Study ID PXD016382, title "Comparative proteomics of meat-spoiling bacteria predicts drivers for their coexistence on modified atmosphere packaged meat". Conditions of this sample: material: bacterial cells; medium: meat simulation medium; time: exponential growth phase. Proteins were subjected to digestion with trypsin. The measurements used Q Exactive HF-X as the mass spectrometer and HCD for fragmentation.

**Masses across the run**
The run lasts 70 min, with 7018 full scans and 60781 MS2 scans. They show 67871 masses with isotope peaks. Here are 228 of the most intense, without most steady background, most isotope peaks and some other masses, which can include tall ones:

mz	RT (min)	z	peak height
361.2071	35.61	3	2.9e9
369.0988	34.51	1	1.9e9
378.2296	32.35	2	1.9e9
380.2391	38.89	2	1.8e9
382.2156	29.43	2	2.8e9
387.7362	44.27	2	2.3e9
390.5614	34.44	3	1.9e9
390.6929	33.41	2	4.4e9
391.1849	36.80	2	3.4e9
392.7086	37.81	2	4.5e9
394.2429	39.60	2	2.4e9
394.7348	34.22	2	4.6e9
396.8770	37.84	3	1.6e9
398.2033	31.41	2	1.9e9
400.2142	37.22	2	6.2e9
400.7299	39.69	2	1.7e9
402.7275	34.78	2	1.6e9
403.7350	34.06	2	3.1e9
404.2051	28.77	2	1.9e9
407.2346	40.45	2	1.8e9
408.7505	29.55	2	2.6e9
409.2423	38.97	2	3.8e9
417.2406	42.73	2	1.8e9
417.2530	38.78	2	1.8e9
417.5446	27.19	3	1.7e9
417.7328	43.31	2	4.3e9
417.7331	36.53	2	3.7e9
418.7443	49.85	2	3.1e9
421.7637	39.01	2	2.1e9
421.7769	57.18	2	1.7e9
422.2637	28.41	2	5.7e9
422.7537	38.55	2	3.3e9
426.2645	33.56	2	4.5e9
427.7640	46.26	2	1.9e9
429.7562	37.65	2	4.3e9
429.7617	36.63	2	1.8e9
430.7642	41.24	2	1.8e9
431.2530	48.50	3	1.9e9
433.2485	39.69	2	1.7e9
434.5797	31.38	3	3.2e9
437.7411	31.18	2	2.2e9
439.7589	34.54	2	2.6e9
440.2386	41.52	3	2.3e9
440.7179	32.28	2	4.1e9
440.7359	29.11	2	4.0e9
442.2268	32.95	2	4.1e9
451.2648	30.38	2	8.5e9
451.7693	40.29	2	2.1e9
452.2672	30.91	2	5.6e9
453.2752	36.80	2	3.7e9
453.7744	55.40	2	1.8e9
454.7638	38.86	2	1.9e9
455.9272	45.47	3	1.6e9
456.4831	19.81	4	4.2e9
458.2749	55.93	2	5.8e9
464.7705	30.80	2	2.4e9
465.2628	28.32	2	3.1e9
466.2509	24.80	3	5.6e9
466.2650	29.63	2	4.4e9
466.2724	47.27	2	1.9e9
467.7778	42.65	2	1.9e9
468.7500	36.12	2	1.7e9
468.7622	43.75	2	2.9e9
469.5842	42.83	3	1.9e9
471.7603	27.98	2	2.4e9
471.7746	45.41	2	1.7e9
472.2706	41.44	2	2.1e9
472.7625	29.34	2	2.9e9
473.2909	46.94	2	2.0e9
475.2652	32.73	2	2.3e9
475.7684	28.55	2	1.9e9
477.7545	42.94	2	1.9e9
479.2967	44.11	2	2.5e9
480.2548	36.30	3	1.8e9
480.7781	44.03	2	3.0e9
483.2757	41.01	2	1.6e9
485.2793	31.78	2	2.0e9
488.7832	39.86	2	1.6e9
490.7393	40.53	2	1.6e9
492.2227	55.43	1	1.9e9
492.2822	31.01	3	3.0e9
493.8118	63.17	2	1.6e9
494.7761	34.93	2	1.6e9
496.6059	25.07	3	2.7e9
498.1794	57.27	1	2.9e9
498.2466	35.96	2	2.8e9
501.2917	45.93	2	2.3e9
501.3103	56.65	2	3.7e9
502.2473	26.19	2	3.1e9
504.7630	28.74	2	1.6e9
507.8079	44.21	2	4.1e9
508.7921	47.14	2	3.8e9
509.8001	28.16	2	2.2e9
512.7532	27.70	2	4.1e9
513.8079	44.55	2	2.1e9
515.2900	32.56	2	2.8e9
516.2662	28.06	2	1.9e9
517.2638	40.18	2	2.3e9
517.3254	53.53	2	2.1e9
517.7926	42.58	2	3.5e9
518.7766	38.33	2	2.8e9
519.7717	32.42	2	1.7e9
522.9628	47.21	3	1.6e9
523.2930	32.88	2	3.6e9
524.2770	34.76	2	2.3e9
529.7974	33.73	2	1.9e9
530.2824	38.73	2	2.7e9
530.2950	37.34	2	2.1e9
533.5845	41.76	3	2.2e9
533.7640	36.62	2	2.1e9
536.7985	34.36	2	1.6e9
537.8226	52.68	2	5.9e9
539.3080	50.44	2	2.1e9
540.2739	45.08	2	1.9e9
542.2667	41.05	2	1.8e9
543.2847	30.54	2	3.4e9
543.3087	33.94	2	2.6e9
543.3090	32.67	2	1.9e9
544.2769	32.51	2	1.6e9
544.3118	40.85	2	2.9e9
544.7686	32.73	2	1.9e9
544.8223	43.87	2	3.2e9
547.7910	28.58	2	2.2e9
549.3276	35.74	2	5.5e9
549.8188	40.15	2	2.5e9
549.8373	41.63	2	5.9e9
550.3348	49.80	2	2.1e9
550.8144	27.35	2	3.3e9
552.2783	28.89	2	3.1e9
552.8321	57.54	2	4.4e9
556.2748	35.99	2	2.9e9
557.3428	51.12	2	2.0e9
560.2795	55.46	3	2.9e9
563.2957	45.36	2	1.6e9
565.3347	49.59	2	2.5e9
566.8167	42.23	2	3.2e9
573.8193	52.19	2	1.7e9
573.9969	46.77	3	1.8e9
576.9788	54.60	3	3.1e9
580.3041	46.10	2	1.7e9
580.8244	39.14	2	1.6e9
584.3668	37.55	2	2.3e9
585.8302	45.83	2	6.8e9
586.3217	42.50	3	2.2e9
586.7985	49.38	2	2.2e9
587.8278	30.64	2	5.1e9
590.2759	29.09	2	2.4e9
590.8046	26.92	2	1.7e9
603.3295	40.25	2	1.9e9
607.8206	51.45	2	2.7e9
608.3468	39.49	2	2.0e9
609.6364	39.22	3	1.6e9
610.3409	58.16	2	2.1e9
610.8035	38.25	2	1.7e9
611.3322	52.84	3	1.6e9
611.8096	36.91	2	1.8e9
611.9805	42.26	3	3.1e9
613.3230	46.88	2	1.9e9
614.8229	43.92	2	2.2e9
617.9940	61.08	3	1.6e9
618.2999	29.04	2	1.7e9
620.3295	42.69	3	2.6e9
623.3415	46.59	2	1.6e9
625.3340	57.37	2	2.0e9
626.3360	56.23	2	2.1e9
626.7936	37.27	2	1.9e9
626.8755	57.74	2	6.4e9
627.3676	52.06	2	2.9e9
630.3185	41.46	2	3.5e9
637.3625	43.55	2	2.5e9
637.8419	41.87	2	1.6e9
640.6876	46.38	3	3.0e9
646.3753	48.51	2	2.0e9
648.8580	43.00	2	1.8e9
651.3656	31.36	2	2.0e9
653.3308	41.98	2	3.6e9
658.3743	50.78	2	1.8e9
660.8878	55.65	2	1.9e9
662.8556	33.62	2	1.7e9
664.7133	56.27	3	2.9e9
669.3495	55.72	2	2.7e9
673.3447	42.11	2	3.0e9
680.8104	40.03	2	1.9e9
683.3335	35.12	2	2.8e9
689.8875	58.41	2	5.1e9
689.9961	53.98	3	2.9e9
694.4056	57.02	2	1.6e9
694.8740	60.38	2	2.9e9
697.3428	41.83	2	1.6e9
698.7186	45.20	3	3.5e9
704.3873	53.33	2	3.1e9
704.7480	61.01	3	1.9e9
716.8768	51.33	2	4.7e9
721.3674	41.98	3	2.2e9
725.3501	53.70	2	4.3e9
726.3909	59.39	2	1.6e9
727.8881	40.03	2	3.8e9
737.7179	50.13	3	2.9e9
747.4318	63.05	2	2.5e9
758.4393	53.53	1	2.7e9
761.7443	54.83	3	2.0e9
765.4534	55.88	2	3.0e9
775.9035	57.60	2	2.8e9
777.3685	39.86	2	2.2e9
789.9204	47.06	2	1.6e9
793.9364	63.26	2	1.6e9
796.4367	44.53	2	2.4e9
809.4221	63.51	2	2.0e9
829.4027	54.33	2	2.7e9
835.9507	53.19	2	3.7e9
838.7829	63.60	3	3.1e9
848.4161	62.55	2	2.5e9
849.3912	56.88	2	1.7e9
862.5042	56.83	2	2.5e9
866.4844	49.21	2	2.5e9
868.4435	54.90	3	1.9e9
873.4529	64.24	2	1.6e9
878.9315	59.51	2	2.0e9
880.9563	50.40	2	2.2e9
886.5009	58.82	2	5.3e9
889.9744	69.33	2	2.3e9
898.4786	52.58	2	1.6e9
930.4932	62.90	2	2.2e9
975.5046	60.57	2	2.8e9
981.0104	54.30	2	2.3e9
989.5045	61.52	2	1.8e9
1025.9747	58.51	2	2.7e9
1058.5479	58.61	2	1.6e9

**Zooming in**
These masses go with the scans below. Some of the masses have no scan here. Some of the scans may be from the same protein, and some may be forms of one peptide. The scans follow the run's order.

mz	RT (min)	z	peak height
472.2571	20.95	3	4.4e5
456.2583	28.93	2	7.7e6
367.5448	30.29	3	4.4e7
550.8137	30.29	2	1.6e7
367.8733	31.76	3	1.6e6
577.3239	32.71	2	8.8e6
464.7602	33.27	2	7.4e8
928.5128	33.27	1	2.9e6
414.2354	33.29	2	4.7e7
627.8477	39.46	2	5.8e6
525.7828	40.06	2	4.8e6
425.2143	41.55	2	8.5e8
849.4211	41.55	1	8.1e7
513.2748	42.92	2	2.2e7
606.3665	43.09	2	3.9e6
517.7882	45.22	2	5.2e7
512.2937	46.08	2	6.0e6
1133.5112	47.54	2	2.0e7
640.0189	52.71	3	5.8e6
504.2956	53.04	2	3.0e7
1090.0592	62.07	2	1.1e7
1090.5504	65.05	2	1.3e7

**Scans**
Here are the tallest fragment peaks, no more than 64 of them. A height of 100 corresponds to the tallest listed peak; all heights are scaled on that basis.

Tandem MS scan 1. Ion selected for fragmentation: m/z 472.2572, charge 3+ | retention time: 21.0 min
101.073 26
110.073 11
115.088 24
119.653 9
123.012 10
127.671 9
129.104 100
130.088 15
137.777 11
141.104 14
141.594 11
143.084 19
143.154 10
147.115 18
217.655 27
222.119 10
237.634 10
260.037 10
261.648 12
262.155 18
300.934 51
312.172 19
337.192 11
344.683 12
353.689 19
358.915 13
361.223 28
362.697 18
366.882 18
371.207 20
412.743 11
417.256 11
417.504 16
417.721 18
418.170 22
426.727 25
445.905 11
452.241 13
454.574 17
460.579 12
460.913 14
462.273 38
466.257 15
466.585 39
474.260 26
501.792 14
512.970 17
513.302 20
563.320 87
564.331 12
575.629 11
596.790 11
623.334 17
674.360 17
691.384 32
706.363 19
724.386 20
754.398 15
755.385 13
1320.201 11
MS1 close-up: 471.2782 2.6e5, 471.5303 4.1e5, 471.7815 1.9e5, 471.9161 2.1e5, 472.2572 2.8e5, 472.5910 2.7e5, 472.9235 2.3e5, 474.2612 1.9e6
Sequence: HRVETTQTTVSR - firm
Source protein: Arginine repressor (argR, A0ABS7V3V0)
Peak annotations: 101.073 -> immonium Q, 110.073 -> immonium H, 261.648 -> b4(2+), 262.155 -> y2, 312.172 -> b5(2+), 337.192 -> y6-H2O(2+), 353.689 -> b6-H2O(2+), 361.223 -> y3, 362.697 -> b6(2+), 417.721 -> b7-H2O(2+), 426.727 -> b7(2+), 462.273 -> y4, 466.257 -> prec-H2O(3+), 466.585 -> prec-NH3(3+), 563.320 -> y5, 623.334 -> b5, 674.360 -> y6-NH3, 691.384 -> y6, 706.363 -> b6-H2O, 724.386 -> b6

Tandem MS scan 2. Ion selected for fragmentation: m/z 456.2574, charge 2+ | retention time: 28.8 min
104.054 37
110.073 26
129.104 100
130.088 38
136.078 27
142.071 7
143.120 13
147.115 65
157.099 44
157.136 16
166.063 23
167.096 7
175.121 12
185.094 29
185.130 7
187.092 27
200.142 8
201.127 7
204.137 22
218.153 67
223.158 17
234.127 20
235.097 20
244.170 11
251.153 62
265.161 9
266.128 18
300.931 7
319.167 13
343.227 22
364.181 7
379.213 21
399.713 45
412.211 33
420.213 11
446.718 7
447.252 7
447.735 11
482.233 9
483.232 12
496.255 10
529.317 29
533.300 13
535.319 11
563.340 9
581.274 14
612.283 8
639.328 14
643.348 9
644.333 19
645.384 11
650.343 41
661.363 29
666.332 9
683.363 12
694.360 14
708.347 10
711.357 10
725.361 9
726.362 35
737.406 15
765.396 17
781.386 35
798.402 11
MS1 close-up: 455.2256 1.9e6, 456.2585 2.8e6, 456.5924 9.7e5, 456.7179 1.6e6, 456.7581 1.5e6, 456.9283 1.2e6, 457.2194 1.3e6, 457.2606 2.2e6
Sequence: KGVFDFAK - speculative
Source protein: Glycosyltransferase (MX635_10830, A0AAW8RCQ1, Carnobacterium divergens), if the peptide is right
Peak annotations: 129.104 -> y1-H2O, 130.088 -> y1-NH3, 147.115 -> y1, 201.127 -> y2-NH3, 218.153 -> y2, 447.252 -> prec-H2O(2+), 447.735 -> prec-NH3(2+), 694.360 -> b6, 765.396 -> b7

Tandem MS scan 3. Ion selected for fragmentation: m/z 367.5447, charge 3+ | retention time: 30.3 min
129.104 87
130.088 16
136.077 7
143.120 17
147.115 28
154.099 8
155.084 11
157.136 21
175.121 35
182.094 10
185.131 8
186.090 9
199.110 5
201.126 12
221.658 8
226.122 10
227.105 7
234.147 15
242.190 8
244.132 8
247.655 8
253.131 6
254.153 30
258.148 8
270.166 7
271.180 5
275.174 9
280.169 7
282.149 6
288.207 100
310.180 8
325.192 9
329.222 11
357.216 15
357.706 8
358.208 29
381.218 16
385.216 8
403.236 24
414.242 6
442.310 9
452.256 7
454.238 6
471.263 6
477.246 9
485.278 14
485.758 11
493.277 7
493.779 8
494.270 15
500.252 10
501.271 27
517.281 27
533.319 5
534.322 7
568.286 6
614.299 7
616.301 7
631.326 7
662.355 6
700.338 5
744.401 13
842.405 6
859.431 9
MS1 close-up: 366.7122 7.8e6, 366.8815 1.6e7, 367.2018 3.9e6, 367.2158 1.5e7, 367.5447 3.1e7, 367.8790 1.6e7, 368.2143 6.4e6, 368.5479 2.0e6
Sequence: IKDINNDLR - firm
Source protein: Arginine repressor (argR, A0ABS7V3V0)
Peak annotations: 175.121 -> y1, 242.190 -> b2, 271.180 -> y2-NH3, 288.207 -> y2, 329.222 -> a3, 357.216 -> b3, 403.236 -> y3, 471.263 -> KDIN internal, 485.758 -> y8-NH3(2+), 494.270 -> y8(2+), 500.252 -> y4-NH3, 517.281 -> y4, 614.299 -> y5-NH3, 631.326 -> y5, 744.401 -> y6, 842.405 -> y7-NH3, 859.431 -> y7

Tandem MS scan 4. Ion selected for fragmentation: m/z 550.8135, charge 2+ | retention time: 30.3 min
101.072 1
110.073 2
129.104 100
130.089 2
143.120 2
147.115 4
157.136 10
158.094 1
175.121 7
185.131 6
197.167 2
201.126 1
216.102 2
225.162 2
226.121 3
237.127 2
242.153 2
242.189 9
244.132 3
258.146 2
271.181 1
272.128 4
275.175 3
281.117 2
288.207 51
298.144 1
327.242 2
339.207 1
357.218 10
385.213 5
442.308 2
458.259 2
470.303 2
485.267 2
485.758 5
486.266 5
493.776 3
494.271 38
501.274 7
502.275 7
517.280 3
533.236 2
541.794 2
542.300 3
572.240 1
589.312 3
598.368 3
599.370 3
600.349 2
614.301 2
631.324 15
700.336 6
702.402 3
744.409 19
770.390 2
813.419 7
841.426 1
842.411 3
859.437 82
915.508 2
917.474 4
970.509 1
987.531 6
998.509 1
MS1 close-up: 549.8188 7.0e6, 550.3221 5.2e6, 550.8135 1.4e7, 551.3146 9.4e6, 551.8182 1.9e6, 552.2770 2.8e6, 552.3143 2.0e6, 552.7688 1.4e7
Same neutral mass as scan 3, in a different charge state and at about the same time. Shared peaks include scan 3's b3, y1, y2, y4, y5, y6, y7 and y8(2+).
Sequence: IKDINNDLR - firm
Source protein: Arginine repressor (argR, A0ABS7V3V0)
Peak annotations: 158.094 -> y1-NH3, 175.121 -> y1, 225.162 -> b2-NH3, 242.189 -> b2, 244.132 -> KD internal, 271.181 -> y2-NH3, 288.207 -> y2, 339.207 -> b3-H2O, 357.218 -> b3, 442.308 -> a4, 470.303 -> b4, 485.267 -> y8-H2O(2+), 485.758 -> y8-NH3(2+), 494.271 -> y8(2+), 517.280 -> y4, 542.300 -> prec-NH3(2+), 614.301 -> y5-NH3, 631.324 -> y5, 744.409 -> y6, 813.419 -> b7, 841.426 -> y7-H2O, 842.411 -> y7-NH3, 859.437 -> y7, 970.509 -> y8-NH3, 987.531 -> y8

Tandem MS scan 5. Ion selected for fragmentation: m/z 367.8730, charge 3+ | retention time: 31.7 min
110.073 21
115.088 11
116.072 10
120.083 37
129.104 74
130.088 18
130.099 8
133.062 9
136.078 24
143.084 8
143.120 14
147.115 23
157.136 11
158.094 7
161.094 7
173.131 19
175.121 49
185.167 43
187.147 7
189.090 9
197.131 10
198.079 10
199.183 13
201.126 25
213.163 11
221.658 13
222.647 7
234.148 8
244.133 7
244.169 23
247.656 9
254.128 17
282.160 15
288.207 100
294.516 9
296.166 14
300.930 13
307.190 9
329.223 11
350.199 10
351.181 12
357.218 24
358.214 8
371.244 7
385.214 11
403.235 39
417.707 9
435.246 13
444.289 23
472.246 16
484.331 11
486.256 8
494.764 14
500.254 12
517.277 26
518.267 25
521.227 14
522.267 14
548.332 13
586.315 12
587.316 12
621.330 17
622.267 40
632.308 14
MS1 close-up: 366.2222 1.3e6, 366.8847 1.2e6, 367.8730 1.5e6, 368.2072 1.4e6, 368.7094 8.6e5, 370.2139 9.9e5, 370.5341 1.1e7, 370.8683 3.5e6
Relative to scan 4, this peptide measures about 0.98 Da heavier. Recurring here: scan 4's b3, y1 and y2. Moved by the same mass, divided by the ion's charge: scan 4's y4 to 518.267, y5 to 632.308, y8(2+) to 494.764.
Sequence: IKDINN(deam)DLR - tentative; or IKDIN(deam)NDLR - speculative
The site of the modification is ambiguous.
Source protein: Arginine repressor (argR, A0ABS7V3V0)
Peak annotations, taking the likeliest candidate: 158.094 -> y1-NH3, 175.121 -> y1, 288.207 -> y2, 329.223 -> a3, 357.218 -> b3, 403.235 -> y3, 494.764 -> y8(2+), 500.254 -> y4-H2O, 518.267 -> y4, 632.308 -> y5

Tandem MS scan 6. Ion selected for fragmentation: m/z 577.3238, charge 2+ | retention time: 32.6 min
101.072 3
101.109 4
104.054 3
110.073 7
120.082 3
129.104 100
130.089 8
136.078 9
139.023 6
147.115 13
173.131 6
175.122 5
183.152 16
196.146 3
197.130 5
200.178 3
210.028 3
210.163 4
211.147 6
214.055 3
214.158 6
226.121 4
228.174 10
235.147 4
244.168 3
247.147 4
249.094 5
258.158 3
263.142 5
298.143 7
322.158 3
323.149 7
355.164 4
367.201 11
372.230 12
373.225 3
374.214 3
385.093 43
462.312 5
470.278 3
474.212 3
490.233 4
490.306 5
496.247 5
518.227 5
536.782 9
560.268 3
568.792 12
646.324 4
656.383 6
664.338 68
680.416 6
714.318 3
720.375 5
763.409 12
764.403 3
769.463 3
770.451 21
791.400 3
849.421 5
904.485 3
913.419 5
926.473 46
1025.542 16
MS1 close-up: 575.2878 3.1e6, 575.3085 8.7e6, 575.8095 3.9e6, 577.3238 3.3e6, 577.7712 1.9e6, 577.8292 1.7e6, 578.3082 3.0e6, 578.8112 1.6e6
Sequence: KVYVEGPFSK - firm
Source protein: ABC transporter ATP-binding protein (KIJ07_03330, A0ABS7V2U9)
Peak annotations: 101.109 -> a1, 120.082 -> immonium F, 129.104 -> y1-H2O, 130.089 -> y1-NH3, 136.078 -> immonium Y, 147.115 -> y1, 200.178 -> a2, 210.163 -> b2-H2O, 211.147 -> b2-NH3, 228.174 -> b2, 373.225 -> b3-H2O, 374.214 -> b3-NH3, 462.312 -> a4, 490.306 -> b4, 646.324 -> y6-H2O, 664.338 -> y6, 763.409 -> y7, 926.473 -> y8, 1025.542 -> y9

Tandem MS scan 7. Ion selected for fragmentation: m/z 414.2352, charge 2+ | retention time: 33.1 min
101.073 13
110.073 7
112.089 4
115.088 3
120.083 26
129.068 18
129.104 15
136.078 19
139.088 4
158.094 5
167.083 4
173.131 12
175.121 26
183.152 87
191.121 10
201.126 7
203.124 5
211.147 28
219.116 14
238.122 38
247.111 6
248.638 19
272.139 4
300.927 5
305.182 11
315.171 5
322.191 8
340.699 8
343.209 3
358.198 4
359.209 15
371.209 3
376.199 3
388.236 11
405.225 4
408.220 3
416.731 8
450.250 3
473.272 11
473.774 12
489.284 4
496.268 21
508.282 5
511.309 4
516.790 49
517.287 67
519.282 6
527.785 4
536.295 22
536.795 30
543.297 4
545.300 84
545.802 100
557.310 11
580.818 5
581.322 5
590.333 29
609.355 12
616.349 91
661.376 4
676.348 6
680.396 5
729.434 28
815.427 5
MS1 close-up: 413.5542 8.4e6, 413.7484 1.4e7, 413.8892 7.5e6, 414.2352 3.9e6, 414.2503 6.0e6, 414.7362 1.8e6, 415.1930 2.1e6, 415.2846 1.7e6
Sequence: FALHSPR - good
Source protein: Large ribosomal subunit protein bL19 (rplS, A0AB35FYD0)
Peak annotations: 110.073 -> immonium H, 112.089 -> immonium R-NH3, 120.083 -> immonium F, 158.094 -> y1-NH3, 175.121 -> y1, 191.121 -> a2, 219.116 -> b2, 248.638 -> y4(2+), 305.182 -> y5(2+), 340.699 -> y6(2+), 359.209 -> y3, 405.225 -> prec-H2O(2+), 496.268 -> y4, 609.355 -> y5, 680.396 -> y6

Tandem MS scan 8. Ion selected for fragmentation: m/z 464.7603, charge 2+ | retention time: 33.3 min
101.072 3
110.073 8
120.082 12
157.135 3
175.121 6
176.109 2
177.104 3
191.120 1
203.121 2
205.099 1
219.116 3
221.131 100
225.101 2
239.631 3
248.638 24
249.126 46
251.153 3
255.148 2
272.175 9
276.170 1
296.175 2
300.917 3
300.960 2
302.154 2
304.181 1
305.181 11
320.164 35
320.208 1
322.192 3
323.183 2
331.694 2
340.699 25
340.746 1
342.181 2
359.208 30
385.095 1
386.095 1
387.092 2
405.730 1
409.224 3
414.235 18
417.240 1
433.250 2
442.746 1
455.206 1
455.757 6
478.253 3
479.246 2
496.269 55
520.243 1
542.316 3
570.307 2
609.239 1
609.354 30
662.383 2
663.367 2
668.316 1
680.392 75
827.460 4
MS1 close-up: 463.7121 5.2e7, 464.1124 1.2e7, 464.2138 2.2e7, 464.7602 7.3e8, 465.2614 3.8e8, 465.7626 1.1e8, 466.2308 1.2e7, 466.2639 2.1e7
Against scan 7, this peptide measures about 101.05 Da heavier. The two peak together, so the shorter may have broken off the longer in the ion source. The peaks in common include that scan's y1, y3, y4, y4(2+), y5, y5(2+), y6 and y6(2+). Shifted by that mass: that scan's b2 to 320.164 (b3 here).
Sequence: TFALHSPR - firm
Source protein: Large ribosomal subunit protein bL19 (rplS, A0AB35FYD0)
Peak annotations: 110.073 -> immonium H, 120.082 -> immonium F, 175.121 -> y1, 191.120 -> FA-CO internal, 219.116 -> FA internal, 221.131 -> a2, 225.101 -> HS internal, 239.631 -> y4-H2O(2+), 248.638 -> y4(2+), 249.126 -> b2, 251.153 -> LH internal, 255.148 -> y2-NH3, 272.175 -> y2, 296.175 -> y5-H2O(2+), 302.154 -> b3-H2O, 305.181 -> y5(2+), 320.164 -> b3, 322.192 -> ALH internal, 331.694 -> y6-H2O(2+), 340.699 -> y6(2+), 342.181 -> y3-NH3, 359.208 -> y3, 409.224 -> ALHS internal, 414.235 -> y7(2+), 433.250 -> b4, 455.757 -> prec-H2O(2+), 478.253 -> y4-H2O, 479.246 -> y4-NH3, 496.269 -> y4, 542.316 -> a5, 570.307 -> b5, 609.354 -> y5, 662.383 -> y6-H2O, 663.367 -> y6-NH3, 680.392 -> y6, 827.460 -> y7

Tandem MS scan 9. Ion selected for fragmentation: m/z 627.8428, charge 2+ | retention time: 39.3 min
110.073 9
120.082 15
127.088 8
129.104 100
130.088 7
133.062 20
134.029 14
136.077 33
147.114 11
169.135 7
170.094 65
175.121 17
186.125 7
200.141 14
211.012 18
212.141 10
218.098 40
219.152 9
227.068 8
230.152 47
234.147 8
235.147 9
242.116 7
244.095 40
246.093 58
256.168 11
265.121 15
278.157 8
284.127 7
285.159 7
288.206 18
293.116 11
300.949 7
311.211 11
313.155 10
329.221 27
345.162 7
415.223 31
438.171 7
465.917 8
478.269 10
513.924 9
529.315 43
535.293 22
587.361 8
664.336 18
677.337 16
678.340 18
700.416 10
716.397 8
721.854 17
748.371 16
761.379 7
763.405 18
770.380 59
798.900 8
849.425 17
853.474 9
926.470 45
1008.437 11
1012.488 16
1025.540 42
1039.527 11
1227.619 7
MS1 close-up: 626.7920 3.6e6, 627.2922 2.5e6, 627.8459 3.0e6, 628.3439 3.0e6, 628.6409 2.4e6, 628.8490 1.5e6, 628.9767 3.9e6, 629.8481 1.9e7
Against scan 6, the neutral mass is about 101.04 Da heavier. The peaks in common include that scan's y1, y6, y7, y8 and y9.
Sequence: TKVYVEGPFSK - good
Source protein: ABC transporter ATP-binding protein (KIJ07_03330, A0ABS7V2U9)
Peak annotations: 120.082 -> immonium F, 129.104 -> y1-H2O, 130.088 -> y1-NH3, 136.077 -> immonium Y, 147.114 -> y1, 212.141 -> b2-H2O, 230.152 -> b2, 234.147 -> y2, 284.127 -> EGP internal, 311.211 -> b3-H2O, 329.221 -> b3, 478.269 -> y4, 535.293 -> y5, 664.336 -> y6, 763.405 -> y7, 926.470 -> y8, 1025.540 -> y9
Probably co-isolated: DQYTAGGLGDMK (2+, m/z 628.29): 244.095 -> b2, 278.157 -> y2, 677.337 -> y7, 748.371 -> y8, 849.425 -> y9, 1012.488 -> y10

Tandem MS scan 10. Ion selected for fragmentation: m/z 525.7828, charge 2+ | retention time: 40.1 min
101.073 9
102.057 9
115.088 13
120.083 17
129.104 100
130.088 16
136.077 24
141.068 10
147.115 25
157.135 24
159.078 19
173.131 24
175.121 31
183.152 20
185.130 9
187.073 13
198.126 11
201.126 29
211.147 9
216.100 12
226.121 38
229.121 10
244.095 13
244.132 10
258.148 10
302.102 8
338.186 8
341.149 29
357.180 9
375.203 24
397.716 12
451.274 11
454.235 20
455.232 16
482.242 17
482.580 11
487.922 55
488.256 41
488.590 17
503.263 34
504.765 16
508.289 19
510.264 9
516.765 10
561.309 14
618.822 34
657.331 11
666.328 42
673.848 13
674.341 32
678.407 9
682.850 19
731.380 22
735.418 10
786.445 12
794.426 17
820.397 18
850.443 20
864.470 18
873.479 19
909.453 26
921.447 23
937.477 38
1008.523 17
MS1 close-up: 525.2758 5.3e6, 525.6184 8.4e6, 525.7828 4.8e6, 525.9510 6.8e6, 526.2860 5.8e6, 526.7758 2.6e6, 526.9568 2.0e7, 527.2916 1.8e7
Sequence: ISDNLTM(ox)LK - good
Source protein: ABC transporter ATP-binding protein (KIJ07_03330, A0ABS7V2U9)
Peak annotations: 129.104 -> y1-H2O, 130.088 -> y1-NH3, 147.115 -> y1, 173.131 -> a2, 201.126 -> b2, 508.289 -> y4, 735.418 -> y6, 786.445 -> y7-CH4SO, 850.443 -> y7, 873.479 -> y8-CH4SO, 937.477 -> y8
Probably co-isolated: LPQDIVDKYQAER (3+, m/z 525.62): 175.121 -> y1, 211.147 -> b2, 375.203 -> y3, 454.235 -> b4, 503.263 -> y4, 666.328 -> y5, 794.426 -> y6, 909.453 -> y7, 1008.523 -> y8

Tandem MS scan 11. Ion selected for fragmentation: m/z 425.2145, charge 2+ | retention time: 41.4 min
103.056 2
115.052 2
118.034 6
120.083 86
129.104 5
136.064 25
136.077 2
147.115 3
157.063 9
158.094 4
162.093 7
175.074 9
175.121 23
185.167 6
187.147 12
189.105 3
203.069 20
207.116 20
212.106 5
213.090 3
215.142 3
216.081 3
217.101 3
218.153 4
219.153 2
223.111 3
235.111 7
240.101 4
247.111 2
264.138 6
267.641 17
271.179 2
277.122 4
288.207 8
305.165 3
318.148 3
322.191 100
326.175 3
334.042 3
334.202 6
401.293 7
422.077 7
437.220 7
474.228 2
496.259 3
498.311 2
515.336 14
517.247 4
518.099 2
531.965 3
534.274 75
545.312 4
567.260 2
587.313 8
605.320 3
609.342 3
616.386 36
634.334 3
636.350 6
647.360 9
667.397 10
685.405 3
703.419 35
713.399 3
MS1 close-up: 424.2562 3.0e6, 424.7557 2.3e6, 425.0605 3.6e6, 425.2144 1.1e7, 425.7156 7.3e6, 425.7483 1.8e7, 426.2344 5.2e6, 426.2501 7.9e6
Sequence: SDIPDFR - firm
Source protein: Large ribosomal subunit protein bL19 (rplS, A0AB35FYD0)
Peak annotations: 120.083 -> immonium F, 158.094 -> y1-NH3, 175.074 -> a2, 175.121 -> y1, 203.069 -> b2, 213.090 -> PD internal, 267.641 -> y4(2+), 305.165 -> y2-NH3, 322.191 -> y2, 326.175 -> DIP internal, 437.220 -> y3, 517.247 -> y4-NH3, 534.274 -> y4, 647.360 -> y5

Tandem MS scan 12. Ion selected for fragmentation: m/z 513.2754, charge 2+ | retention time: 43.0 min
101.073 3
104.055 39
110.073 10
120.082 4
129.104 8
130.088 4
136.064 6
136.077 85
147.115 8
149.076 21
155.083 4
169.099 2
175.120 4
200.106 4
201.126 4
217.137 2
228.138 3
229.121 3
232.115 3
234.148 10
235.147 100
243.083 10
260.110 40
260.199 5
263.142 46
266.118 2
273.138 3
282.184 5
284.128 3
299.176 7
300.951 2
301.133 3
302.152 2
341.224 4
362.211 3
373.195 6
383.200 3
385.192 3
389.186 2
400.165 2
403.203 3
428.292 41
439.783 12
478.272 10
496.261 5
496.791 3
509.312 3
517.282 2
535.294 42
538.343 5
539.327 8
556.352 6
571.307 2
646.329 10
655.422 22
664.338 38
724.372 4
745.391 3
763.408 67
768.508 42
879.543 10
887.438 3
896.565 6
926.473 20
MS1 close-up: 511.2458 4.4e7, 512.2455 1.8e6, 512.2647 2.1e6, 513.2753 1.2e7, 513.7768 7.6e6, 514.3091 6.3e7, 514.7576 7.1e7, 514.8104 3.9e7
Relative to scan 6, the neutral mass is about 128.10 Da lighter. Recurring here: scan 6's y1, y6, y7 and y8. Moved by the same mass: scan 6's b4 to 362.211 (b3 here).
Sequence: VYVEGPFSK - firm
Source protein: ABC transporter ATP-binding protein (KIJ07_03330, A0ABS7V2U9)
Peak annotations: 120.082 -> immonium F, 129.104 -> y1-H2O, 130.088 -> y1-NH3, 136.077 -> immonium Y, 147.115 -> y1, 155.083 -> GP internal, 201.126 -> VE-CO internal, 229.121 -> VE internal, 234.148 -> y2, 235.147 -> a2, 263.142 -> b2, 266.118 -> EGP-H2O internal, 284.128 -> EGP internal, 302.152 -> GPF internal, 362.211 -> b3, 383.200 -> VEGP internal, 389.186 -> GPFS internal, 478.272 -> y4, 517.282 -> y5-H2O, 535.294 -> y5, 646.329 -> y6-H2O, 664.338 -> y6, 745.391 -> y7-H2O, 763.408 -> y7, 926.473 -> y8

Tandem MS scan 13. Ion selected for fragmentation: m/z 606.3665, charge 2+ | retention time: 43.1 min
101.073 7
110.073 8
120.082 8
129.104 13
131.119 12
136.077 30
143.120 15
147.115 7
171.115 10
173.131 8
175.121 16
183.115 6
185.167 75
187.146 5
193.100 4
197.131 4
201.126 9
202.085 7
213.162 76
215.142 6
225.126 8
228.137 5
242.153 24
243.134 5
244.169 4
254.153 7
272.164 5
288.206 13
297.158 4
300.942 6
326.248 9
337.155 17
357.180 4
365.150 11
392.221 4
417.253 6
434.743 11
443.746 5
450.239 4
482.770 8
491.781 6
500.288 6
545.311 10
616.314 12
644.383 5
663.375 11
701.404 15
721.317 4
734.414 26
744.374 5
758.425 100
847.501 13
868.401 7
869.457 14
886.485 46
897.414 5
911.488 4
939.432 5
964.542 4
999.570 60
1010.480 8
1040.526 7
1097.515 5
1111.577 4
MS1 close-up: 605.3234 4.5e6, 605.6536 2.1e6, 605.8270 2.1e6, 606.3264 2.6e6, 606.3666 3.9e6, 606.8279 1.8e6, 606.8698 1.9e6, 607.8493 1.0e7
Sequence: IVLQGGVQEIR - firm
Source protein: ABC transporter ATP-binding protein (KIJ07_03330, A0ABS7V2U9)
Peak annotations: 101.073 -> immonium Q, 175.121 -> y1, 185.167 -> a2, 213.162 -> b2, 228.137 -> VQ internal, 242.153 -> LQ internal, 288.206 -> y2, 326.248 -> b3, 357.180 -> VQE internal, 417.253 -> y3, 434.743 -> y8-H2O(2+), 443.746 -> y8(2+), 491.781 -> y9-NH3(2+), 500.288 -> y9(2+), 545.311 -> y4, 644.383 -> y5, 701.404 -> y6, 758.425 -> y7, 869.457 -> y8-NH3, 886.485 -> y8, 999.570 -> y9

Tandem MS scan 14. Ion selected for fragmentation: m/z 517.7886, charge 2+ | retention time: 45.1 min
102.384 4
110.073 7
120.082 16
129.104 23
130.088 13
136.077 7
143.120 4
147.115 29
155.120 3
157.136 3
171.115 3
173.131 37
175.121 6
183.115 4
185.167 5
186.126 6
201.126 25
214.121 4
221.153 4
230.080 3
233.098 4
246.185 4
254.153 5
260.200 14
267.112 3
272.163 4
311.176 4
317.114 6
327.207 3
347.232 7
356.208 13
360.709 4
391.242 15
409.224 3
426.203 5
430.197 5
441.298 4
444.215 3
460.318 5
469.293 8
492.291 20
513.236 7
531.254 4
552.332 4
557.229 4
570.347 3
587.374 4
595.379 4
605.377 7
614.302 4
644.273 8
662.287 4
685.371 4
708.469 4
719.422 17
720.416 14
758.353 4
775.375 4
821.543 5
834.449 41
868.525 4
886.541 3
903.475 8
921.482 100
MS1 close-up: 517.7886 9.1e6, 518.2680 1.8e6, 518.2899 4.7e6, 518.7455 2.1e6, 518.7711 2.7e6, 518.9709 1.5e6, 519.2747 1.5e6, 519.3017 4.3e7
Relative to scan 10, this peptide measures about 15.99 Da lighter. Recurring here: scan 10's b2 and y1. Moved by the same mass: scan 10's y4 to 492.291, y6 to 719.422, y7 to 834.449, y8 to 921.482.
Sequence: ISDNLTMLK - firm
Source protein: ABC transporter ATP-binding protein (KIJ07_03330, A0ABS7V2U9)
Peak annotations: 129.104 -> y1-H2O, 130.088 -> y1-NH3, 147.115 -> y1, 173.131 -> a2, 183.115 -> b2-H2O, 201.126 -> b2, 230.080 -> DN internal, 233.098 -> TM internal, 260.200 -> y2, 317.114 -> SDN internal, 391.242 -> y3, 430.197 -> b4, 444.215 -> DNLT internal, 492.291 -> y4, 605.377 -> y5, 719.422 -> y6, 758.353 -> b7-NH3, 775.375 -> b7, 834.449 -> y7, 903.475 -> y8-H2O, 921.482 -> y8

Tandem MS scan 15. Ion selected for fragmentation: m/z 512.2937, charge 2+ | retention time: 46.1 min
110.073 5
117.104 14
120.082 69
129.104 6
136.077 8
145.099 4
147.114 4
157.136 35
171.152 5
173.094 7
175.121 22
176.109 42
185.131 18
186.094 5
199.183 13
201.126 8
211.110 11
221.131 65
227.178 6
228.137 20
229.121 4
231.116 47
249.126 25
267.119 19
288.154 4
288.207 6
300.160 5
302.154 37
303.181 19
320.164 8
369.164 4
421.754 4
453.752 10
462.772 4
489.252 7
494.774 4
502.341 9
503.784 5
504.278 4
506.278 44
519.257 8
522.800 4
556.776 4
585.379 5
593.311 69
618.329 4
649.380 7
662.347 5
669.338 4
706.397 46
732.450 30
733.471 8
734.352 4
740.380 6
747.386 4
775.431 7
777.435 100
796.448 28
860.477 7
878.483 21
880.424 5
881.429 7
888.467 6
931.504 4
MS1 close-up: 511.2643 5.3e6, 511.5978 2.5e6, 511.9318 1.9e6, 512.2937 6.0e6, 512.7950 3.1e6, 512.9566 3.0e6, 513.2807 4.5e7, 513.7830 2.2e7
Sequence: VQFM(ox)TIIR - firm
Source protein: Arginine repressor (argR, A0ABS7V3V0)
Peak annotations: 120.082 -> immonium F, 175.121 -> y1, 211.110 -> b2-NH3, 228.137 -> b2, 288.207 -> y2, 453.752 -> y7-H2O(2+), 502.341 -> y4, 503.784 -> prec-NH3(2+), 585.379 -> y5-CH4SO, 649.380 -> y5, 732.450 -> y6-CH4SO, 796.448 -> y6
Probably co-isolated: FTALSPSFR (2+, m/z 513.28): 249.126 -> b2, 320.164 -> b3, 506.278 -> y4, 593.311 -> y5, 706.397 -> y6, 777.435 -> y7, 878.483 -> y8

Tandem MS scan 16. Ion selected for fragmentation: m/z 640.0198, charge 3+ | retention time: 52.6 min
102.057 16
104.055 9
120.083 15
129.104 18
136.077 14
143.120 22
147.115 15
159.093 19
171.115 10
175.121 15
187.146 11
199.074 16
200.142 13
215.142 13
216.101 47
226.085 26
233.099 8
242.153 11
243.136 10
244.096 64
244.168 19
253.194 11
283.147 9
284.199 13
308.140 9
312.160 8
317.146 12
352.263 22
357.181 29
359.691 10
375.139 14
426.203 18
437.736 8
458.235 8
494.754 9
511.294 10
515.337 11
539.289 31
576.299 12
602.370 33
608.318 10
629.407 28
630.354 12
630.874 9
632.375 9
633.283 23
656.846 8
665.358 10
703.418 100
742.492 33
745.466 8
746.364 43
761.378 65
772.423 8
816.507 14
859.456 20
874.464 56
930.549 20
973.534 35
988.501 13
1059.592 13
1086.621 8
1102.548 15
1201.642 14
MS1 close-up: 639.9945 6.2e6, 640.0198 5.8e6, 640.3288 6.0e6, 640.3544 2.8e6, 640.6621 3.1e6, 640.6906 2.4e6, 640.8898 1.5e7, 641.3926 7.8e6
Sequence: M(ox)RQNSILENITSVQLR - firm
Source protein: Large ribosomal subunit protein bL19 (rplS, A0AB35FYD0)
Peak annotations: 102.057 -> immonium E, 104.055 -> immonium M, 175.121 -> y1, 308.140 -> b5-H2O(2+), 317.146 -> b5(2+), 357.181 -> LEN internal, 494.754 -> b8(2+), 515.337 -> y4, 602.370 -> y5, 608.318 -> b10(2+), 633.283 -> b5, 703.418 -> y6, 746.364 -> b6, 816.507 -> y7, 859.456 -> b7, 930.549 -> y8, 988.501 -> b8, 1059.592 -> y9, 1102.548 -> b9

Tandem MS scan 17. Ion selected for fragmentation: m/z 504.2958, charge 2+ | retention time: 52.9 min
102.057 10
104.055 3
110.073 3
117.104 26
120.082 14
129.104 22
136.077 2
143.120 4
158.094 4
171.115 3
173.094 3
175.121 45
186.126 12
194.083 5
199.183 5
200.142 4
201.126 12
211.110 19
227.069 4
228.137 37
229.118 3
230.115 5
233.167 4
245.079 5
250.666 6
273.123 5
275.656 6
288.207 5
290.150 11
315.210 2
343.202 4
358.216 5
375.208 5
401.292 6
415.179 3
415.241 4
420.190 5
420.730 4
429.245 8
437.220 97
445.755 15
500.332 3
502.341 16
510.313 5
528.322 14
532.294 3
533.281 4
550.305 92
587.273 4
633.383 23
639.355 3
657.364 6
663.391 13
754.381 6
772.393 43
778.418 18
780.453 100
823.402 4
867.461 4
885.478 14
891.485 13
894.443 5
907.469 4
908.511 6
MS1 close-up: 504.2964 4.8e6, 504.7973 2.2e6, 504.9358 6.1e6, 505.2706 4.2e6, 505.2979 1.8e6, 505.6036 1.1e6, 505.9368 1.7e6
Compared with scan 15, the neutral mass is about 16.00 Da lighter. Shared peaks include scan 15's b2, y1, y2 and y4. Moved by the same mass: scan 15's y5 to 633.383, y6 to 780.453.
Sequence: VQFMTIIR - firm
Source protein: Arginine repressor (argR, A0ABS7V3V0)
Peak annotations: 104.055 -> immonium M, 120.082 -> immonium F, 158.094 -> y1-NH3, 175.121 -> y1, 200.142 -> a2, 211.110 -> b2-NH3, 228.137 -> b2, 288.207 -> y2, 375.208 -> b3, 401.292 -> y3, 445.755 -> y7-H2O(2+), 502.341 -> y4, 633.383 -> y5, 780.453 -> y6, 891.485 -> y7-NH3, 908.511 -> y7

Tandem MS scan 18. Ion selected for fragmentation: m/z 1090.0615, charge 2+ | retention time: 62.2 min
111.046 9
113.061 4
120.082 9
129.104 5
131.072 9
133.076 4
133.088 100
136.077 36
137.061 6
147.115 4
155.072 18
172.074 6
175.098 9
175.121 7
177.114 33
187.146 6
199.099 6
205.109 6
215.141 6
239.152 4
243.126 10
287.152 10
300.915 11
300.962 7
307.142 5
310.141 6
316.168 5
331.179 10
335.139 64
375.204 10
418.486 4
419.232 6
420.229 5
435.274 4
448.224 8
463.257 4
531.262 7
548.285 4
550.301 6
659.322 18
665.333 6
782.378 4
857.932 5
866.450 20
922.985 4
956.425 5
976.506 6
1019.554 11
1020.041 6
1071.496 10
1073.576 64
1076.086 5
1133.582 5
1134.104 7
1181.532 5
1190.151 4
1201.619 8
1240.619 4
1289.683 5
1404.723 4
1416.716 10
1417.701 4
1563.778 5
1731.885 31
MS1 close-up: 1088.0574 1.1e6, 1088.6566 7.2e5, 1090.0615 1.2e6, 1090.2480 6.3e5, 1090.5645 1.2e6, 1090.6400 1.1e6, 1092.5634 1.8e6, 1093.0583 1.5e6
Sequence: NGYIPAFSQQPPTLDDIFR - firm
Source protein: ABC transporter ATP-binding protein (KIJ07_03330, A0ABS7V2U9)
Peak annotations: 120.082 -> immonium F, 136.077 -> immonium Y, 172.074 -> b2, 175.121 -> y1, 187.146 -> TL-CO internal, 215.141 -> TL internal, 307.142 -> a3, 316.168 -> PAF internal, 335.139 -> b3, 420.229 -> a4, 435.274 -> y3, 448.224 -> b4, 531.262 -> PAFSQ internal, 550.301 -> y4, 659.322 -> PAFSQQ internal, 665.333 -> y5, 857.932 -> y15-NH3(2+), 866.450 -> y15(2+), 922.985 -> y16(2+), 976.506 -> y8, 1073.576 -> y9, 1201.619 -> y10, 1416.716 -> y12, 1563.778 -> y13, 1731.885 -> y15

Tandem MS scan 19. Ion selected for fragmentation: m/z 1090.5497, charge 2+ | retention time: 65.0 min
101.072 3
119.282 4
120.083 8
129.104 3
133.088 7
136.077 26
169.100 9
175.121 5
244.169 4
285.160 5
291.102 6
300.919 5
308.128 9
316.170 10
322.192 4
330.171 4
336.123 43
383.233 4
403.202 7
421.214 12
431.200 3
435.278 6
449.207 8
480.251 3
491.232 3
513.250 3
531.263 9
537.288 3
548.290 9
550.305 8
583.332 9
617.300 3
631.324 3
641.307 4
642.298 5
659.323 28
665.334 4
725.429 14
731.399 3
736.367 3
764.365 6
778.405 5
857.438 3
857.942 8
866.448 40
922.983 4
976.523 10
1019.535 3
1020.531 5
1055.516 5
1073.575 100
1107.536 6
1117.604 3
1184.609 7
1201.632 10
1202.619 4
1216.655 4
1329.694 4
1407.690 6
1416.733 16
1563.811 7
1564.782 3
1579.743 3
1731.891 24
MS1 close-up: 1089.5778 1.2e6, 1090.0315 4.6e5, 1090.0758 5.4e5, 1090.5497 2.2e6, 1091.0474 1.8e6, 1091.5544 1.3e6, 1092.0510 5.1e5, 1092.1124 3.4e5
Relative to scan 18, the neutral mass is about 0.98 Da heavier. Shared peaks include scan 18's y8, y9, y10, y12, y13, y15, y15(2+) and y16(2+). Moved by the same mass: that scan's b3 to 336.123, b4 to 449.207.
Sequence: N(deam)GYIPAFSQQPPTLDDIFR - firm
Source protein: ABC transporter ATP-binding protein (KIJ07_03330, A0ABS7V2U9)
Peak annotations: 101.072 -> immonium Q, 120.083 -> immonium F, 136.077 -> immonium Y, 169.100 -> PA internal, 175.121 -> y1, 308.128 -> a3, 316.170 -> PAF internal, 322.192 -> y2, 330.171 -> TLD internal, 336.123 -> b3, 403.202 -> PAFS internal, 421.214 -> a4, 431.200 -> b4-H2O, 435.278 -> y3, 449.207 -> b4, 491.232 -> FSQQ internal, 531.263 -> PAFSQ internal, 537.288 -> y9(2+), 550.305 -> y4, 617.300 -> b6, 659.323 -> PAFSQQ internal, 665.334 -> y5, 764.365 -> b7, 857.438 -> y15-H2O(2+), 857.942 -> y15-NH3(2+), 866.448 -> y15(2+), 922.983 -> y16(2+), 976.523 -> y8, 1073.575 -> y9, 1107.536 -> b10, 1184.609 -> y10-NH3, 1201.632 -> y10, 1329.694 -> y11, 1416.733 -> y12, 1563.811 -> y13, 1731.891 -> y15

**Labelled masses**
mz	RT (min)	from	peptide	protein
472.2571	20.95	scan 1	HRVETTQTTVSR	argR
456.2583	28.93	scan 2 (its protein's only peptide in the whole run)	KGVFDFAK (only a guess)	Glycosyltransferase (A0AAW8RCQ1), if the peptide is right (rests on one peptide)
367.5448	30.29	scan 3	IKDINNDLR	argR
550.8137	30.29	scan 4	IKDINNDLR	argR
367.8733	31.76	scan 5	IKDINN(deam)DLR (site uncertain)	argR
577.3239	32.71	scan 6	KVYVEGPFSK	ABC transporter ATP-binding protein (A0ABS7V2U9)
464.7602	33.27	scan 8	TFALHSPR	rplS
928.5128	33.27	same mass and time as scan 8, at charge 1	TFALHSPR	rplS
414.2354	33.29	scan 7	FALHSPR	rplS
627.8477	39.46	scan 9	TKVYVEGPFSK	ABC transporter ATP-binding protein (A0ABS7V2U9)
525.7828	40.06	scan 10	ISDNLTM(ox)LK	ABC transporter ATP-binding protein (A0ABS7V2U9)
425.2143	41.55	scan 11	SDIPDFR	rplS
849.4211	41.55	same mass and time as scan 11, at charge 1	SDIPDFR	rplS
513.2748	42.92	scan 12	VYVEGPFSK	ABC transporter ATP-binding protein (A0ABS7V2U9)
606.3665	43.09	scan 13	IVLQGGVQEIR	ABC transporter ATP-binding protein (A0ABS7V2U9)
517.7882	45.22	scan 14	ISDNLTMLK	ABC transporter ATP-binding protein (A0ABS7V2U9)
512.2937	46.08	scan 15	VQFM(ox)TIIR	argR
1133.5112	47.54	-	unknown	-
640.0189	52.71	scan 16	M(ox)RQNSILENITSVQLR	rplS
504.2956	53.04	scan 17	VQFMTIIR	argR
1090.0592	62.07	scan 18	NGYIPAFSQQPPTLDDIFR	ABC transporter ATP-binding protein (A0ABS7V2U9)
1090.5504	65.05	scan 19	N(deam)GYIPAFSQQPPTLDDIFR	ABC transporter ATP-binding protein (A0ABS7V2U9)

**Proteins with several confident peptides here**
- Scans 1, 3, 4, 5, 15 and 17: 3 peptides of Arginine repressor (argR, A0ABS7V3V0). These scans cover residues 33-44, 54-62 and 96-103 of its 156 residues.
- Scans 6, 9, 10, 12, 13, 14, 18 and 19: 6 peptides of ABC transporter ATP-binding protein (KIJ07_03330, A0ABS7V2U9). These scans cover residues 195-203, 207-217, 223-233 and 272-290 of its 296 residues.
- Scans 7, 8, 11 and 16: 4 peptides of Large ribosomal subunit protein bL19 (rplS, A0AB35FYD0). These scans cover residues 1-23 and 75-82 of its 119 residues.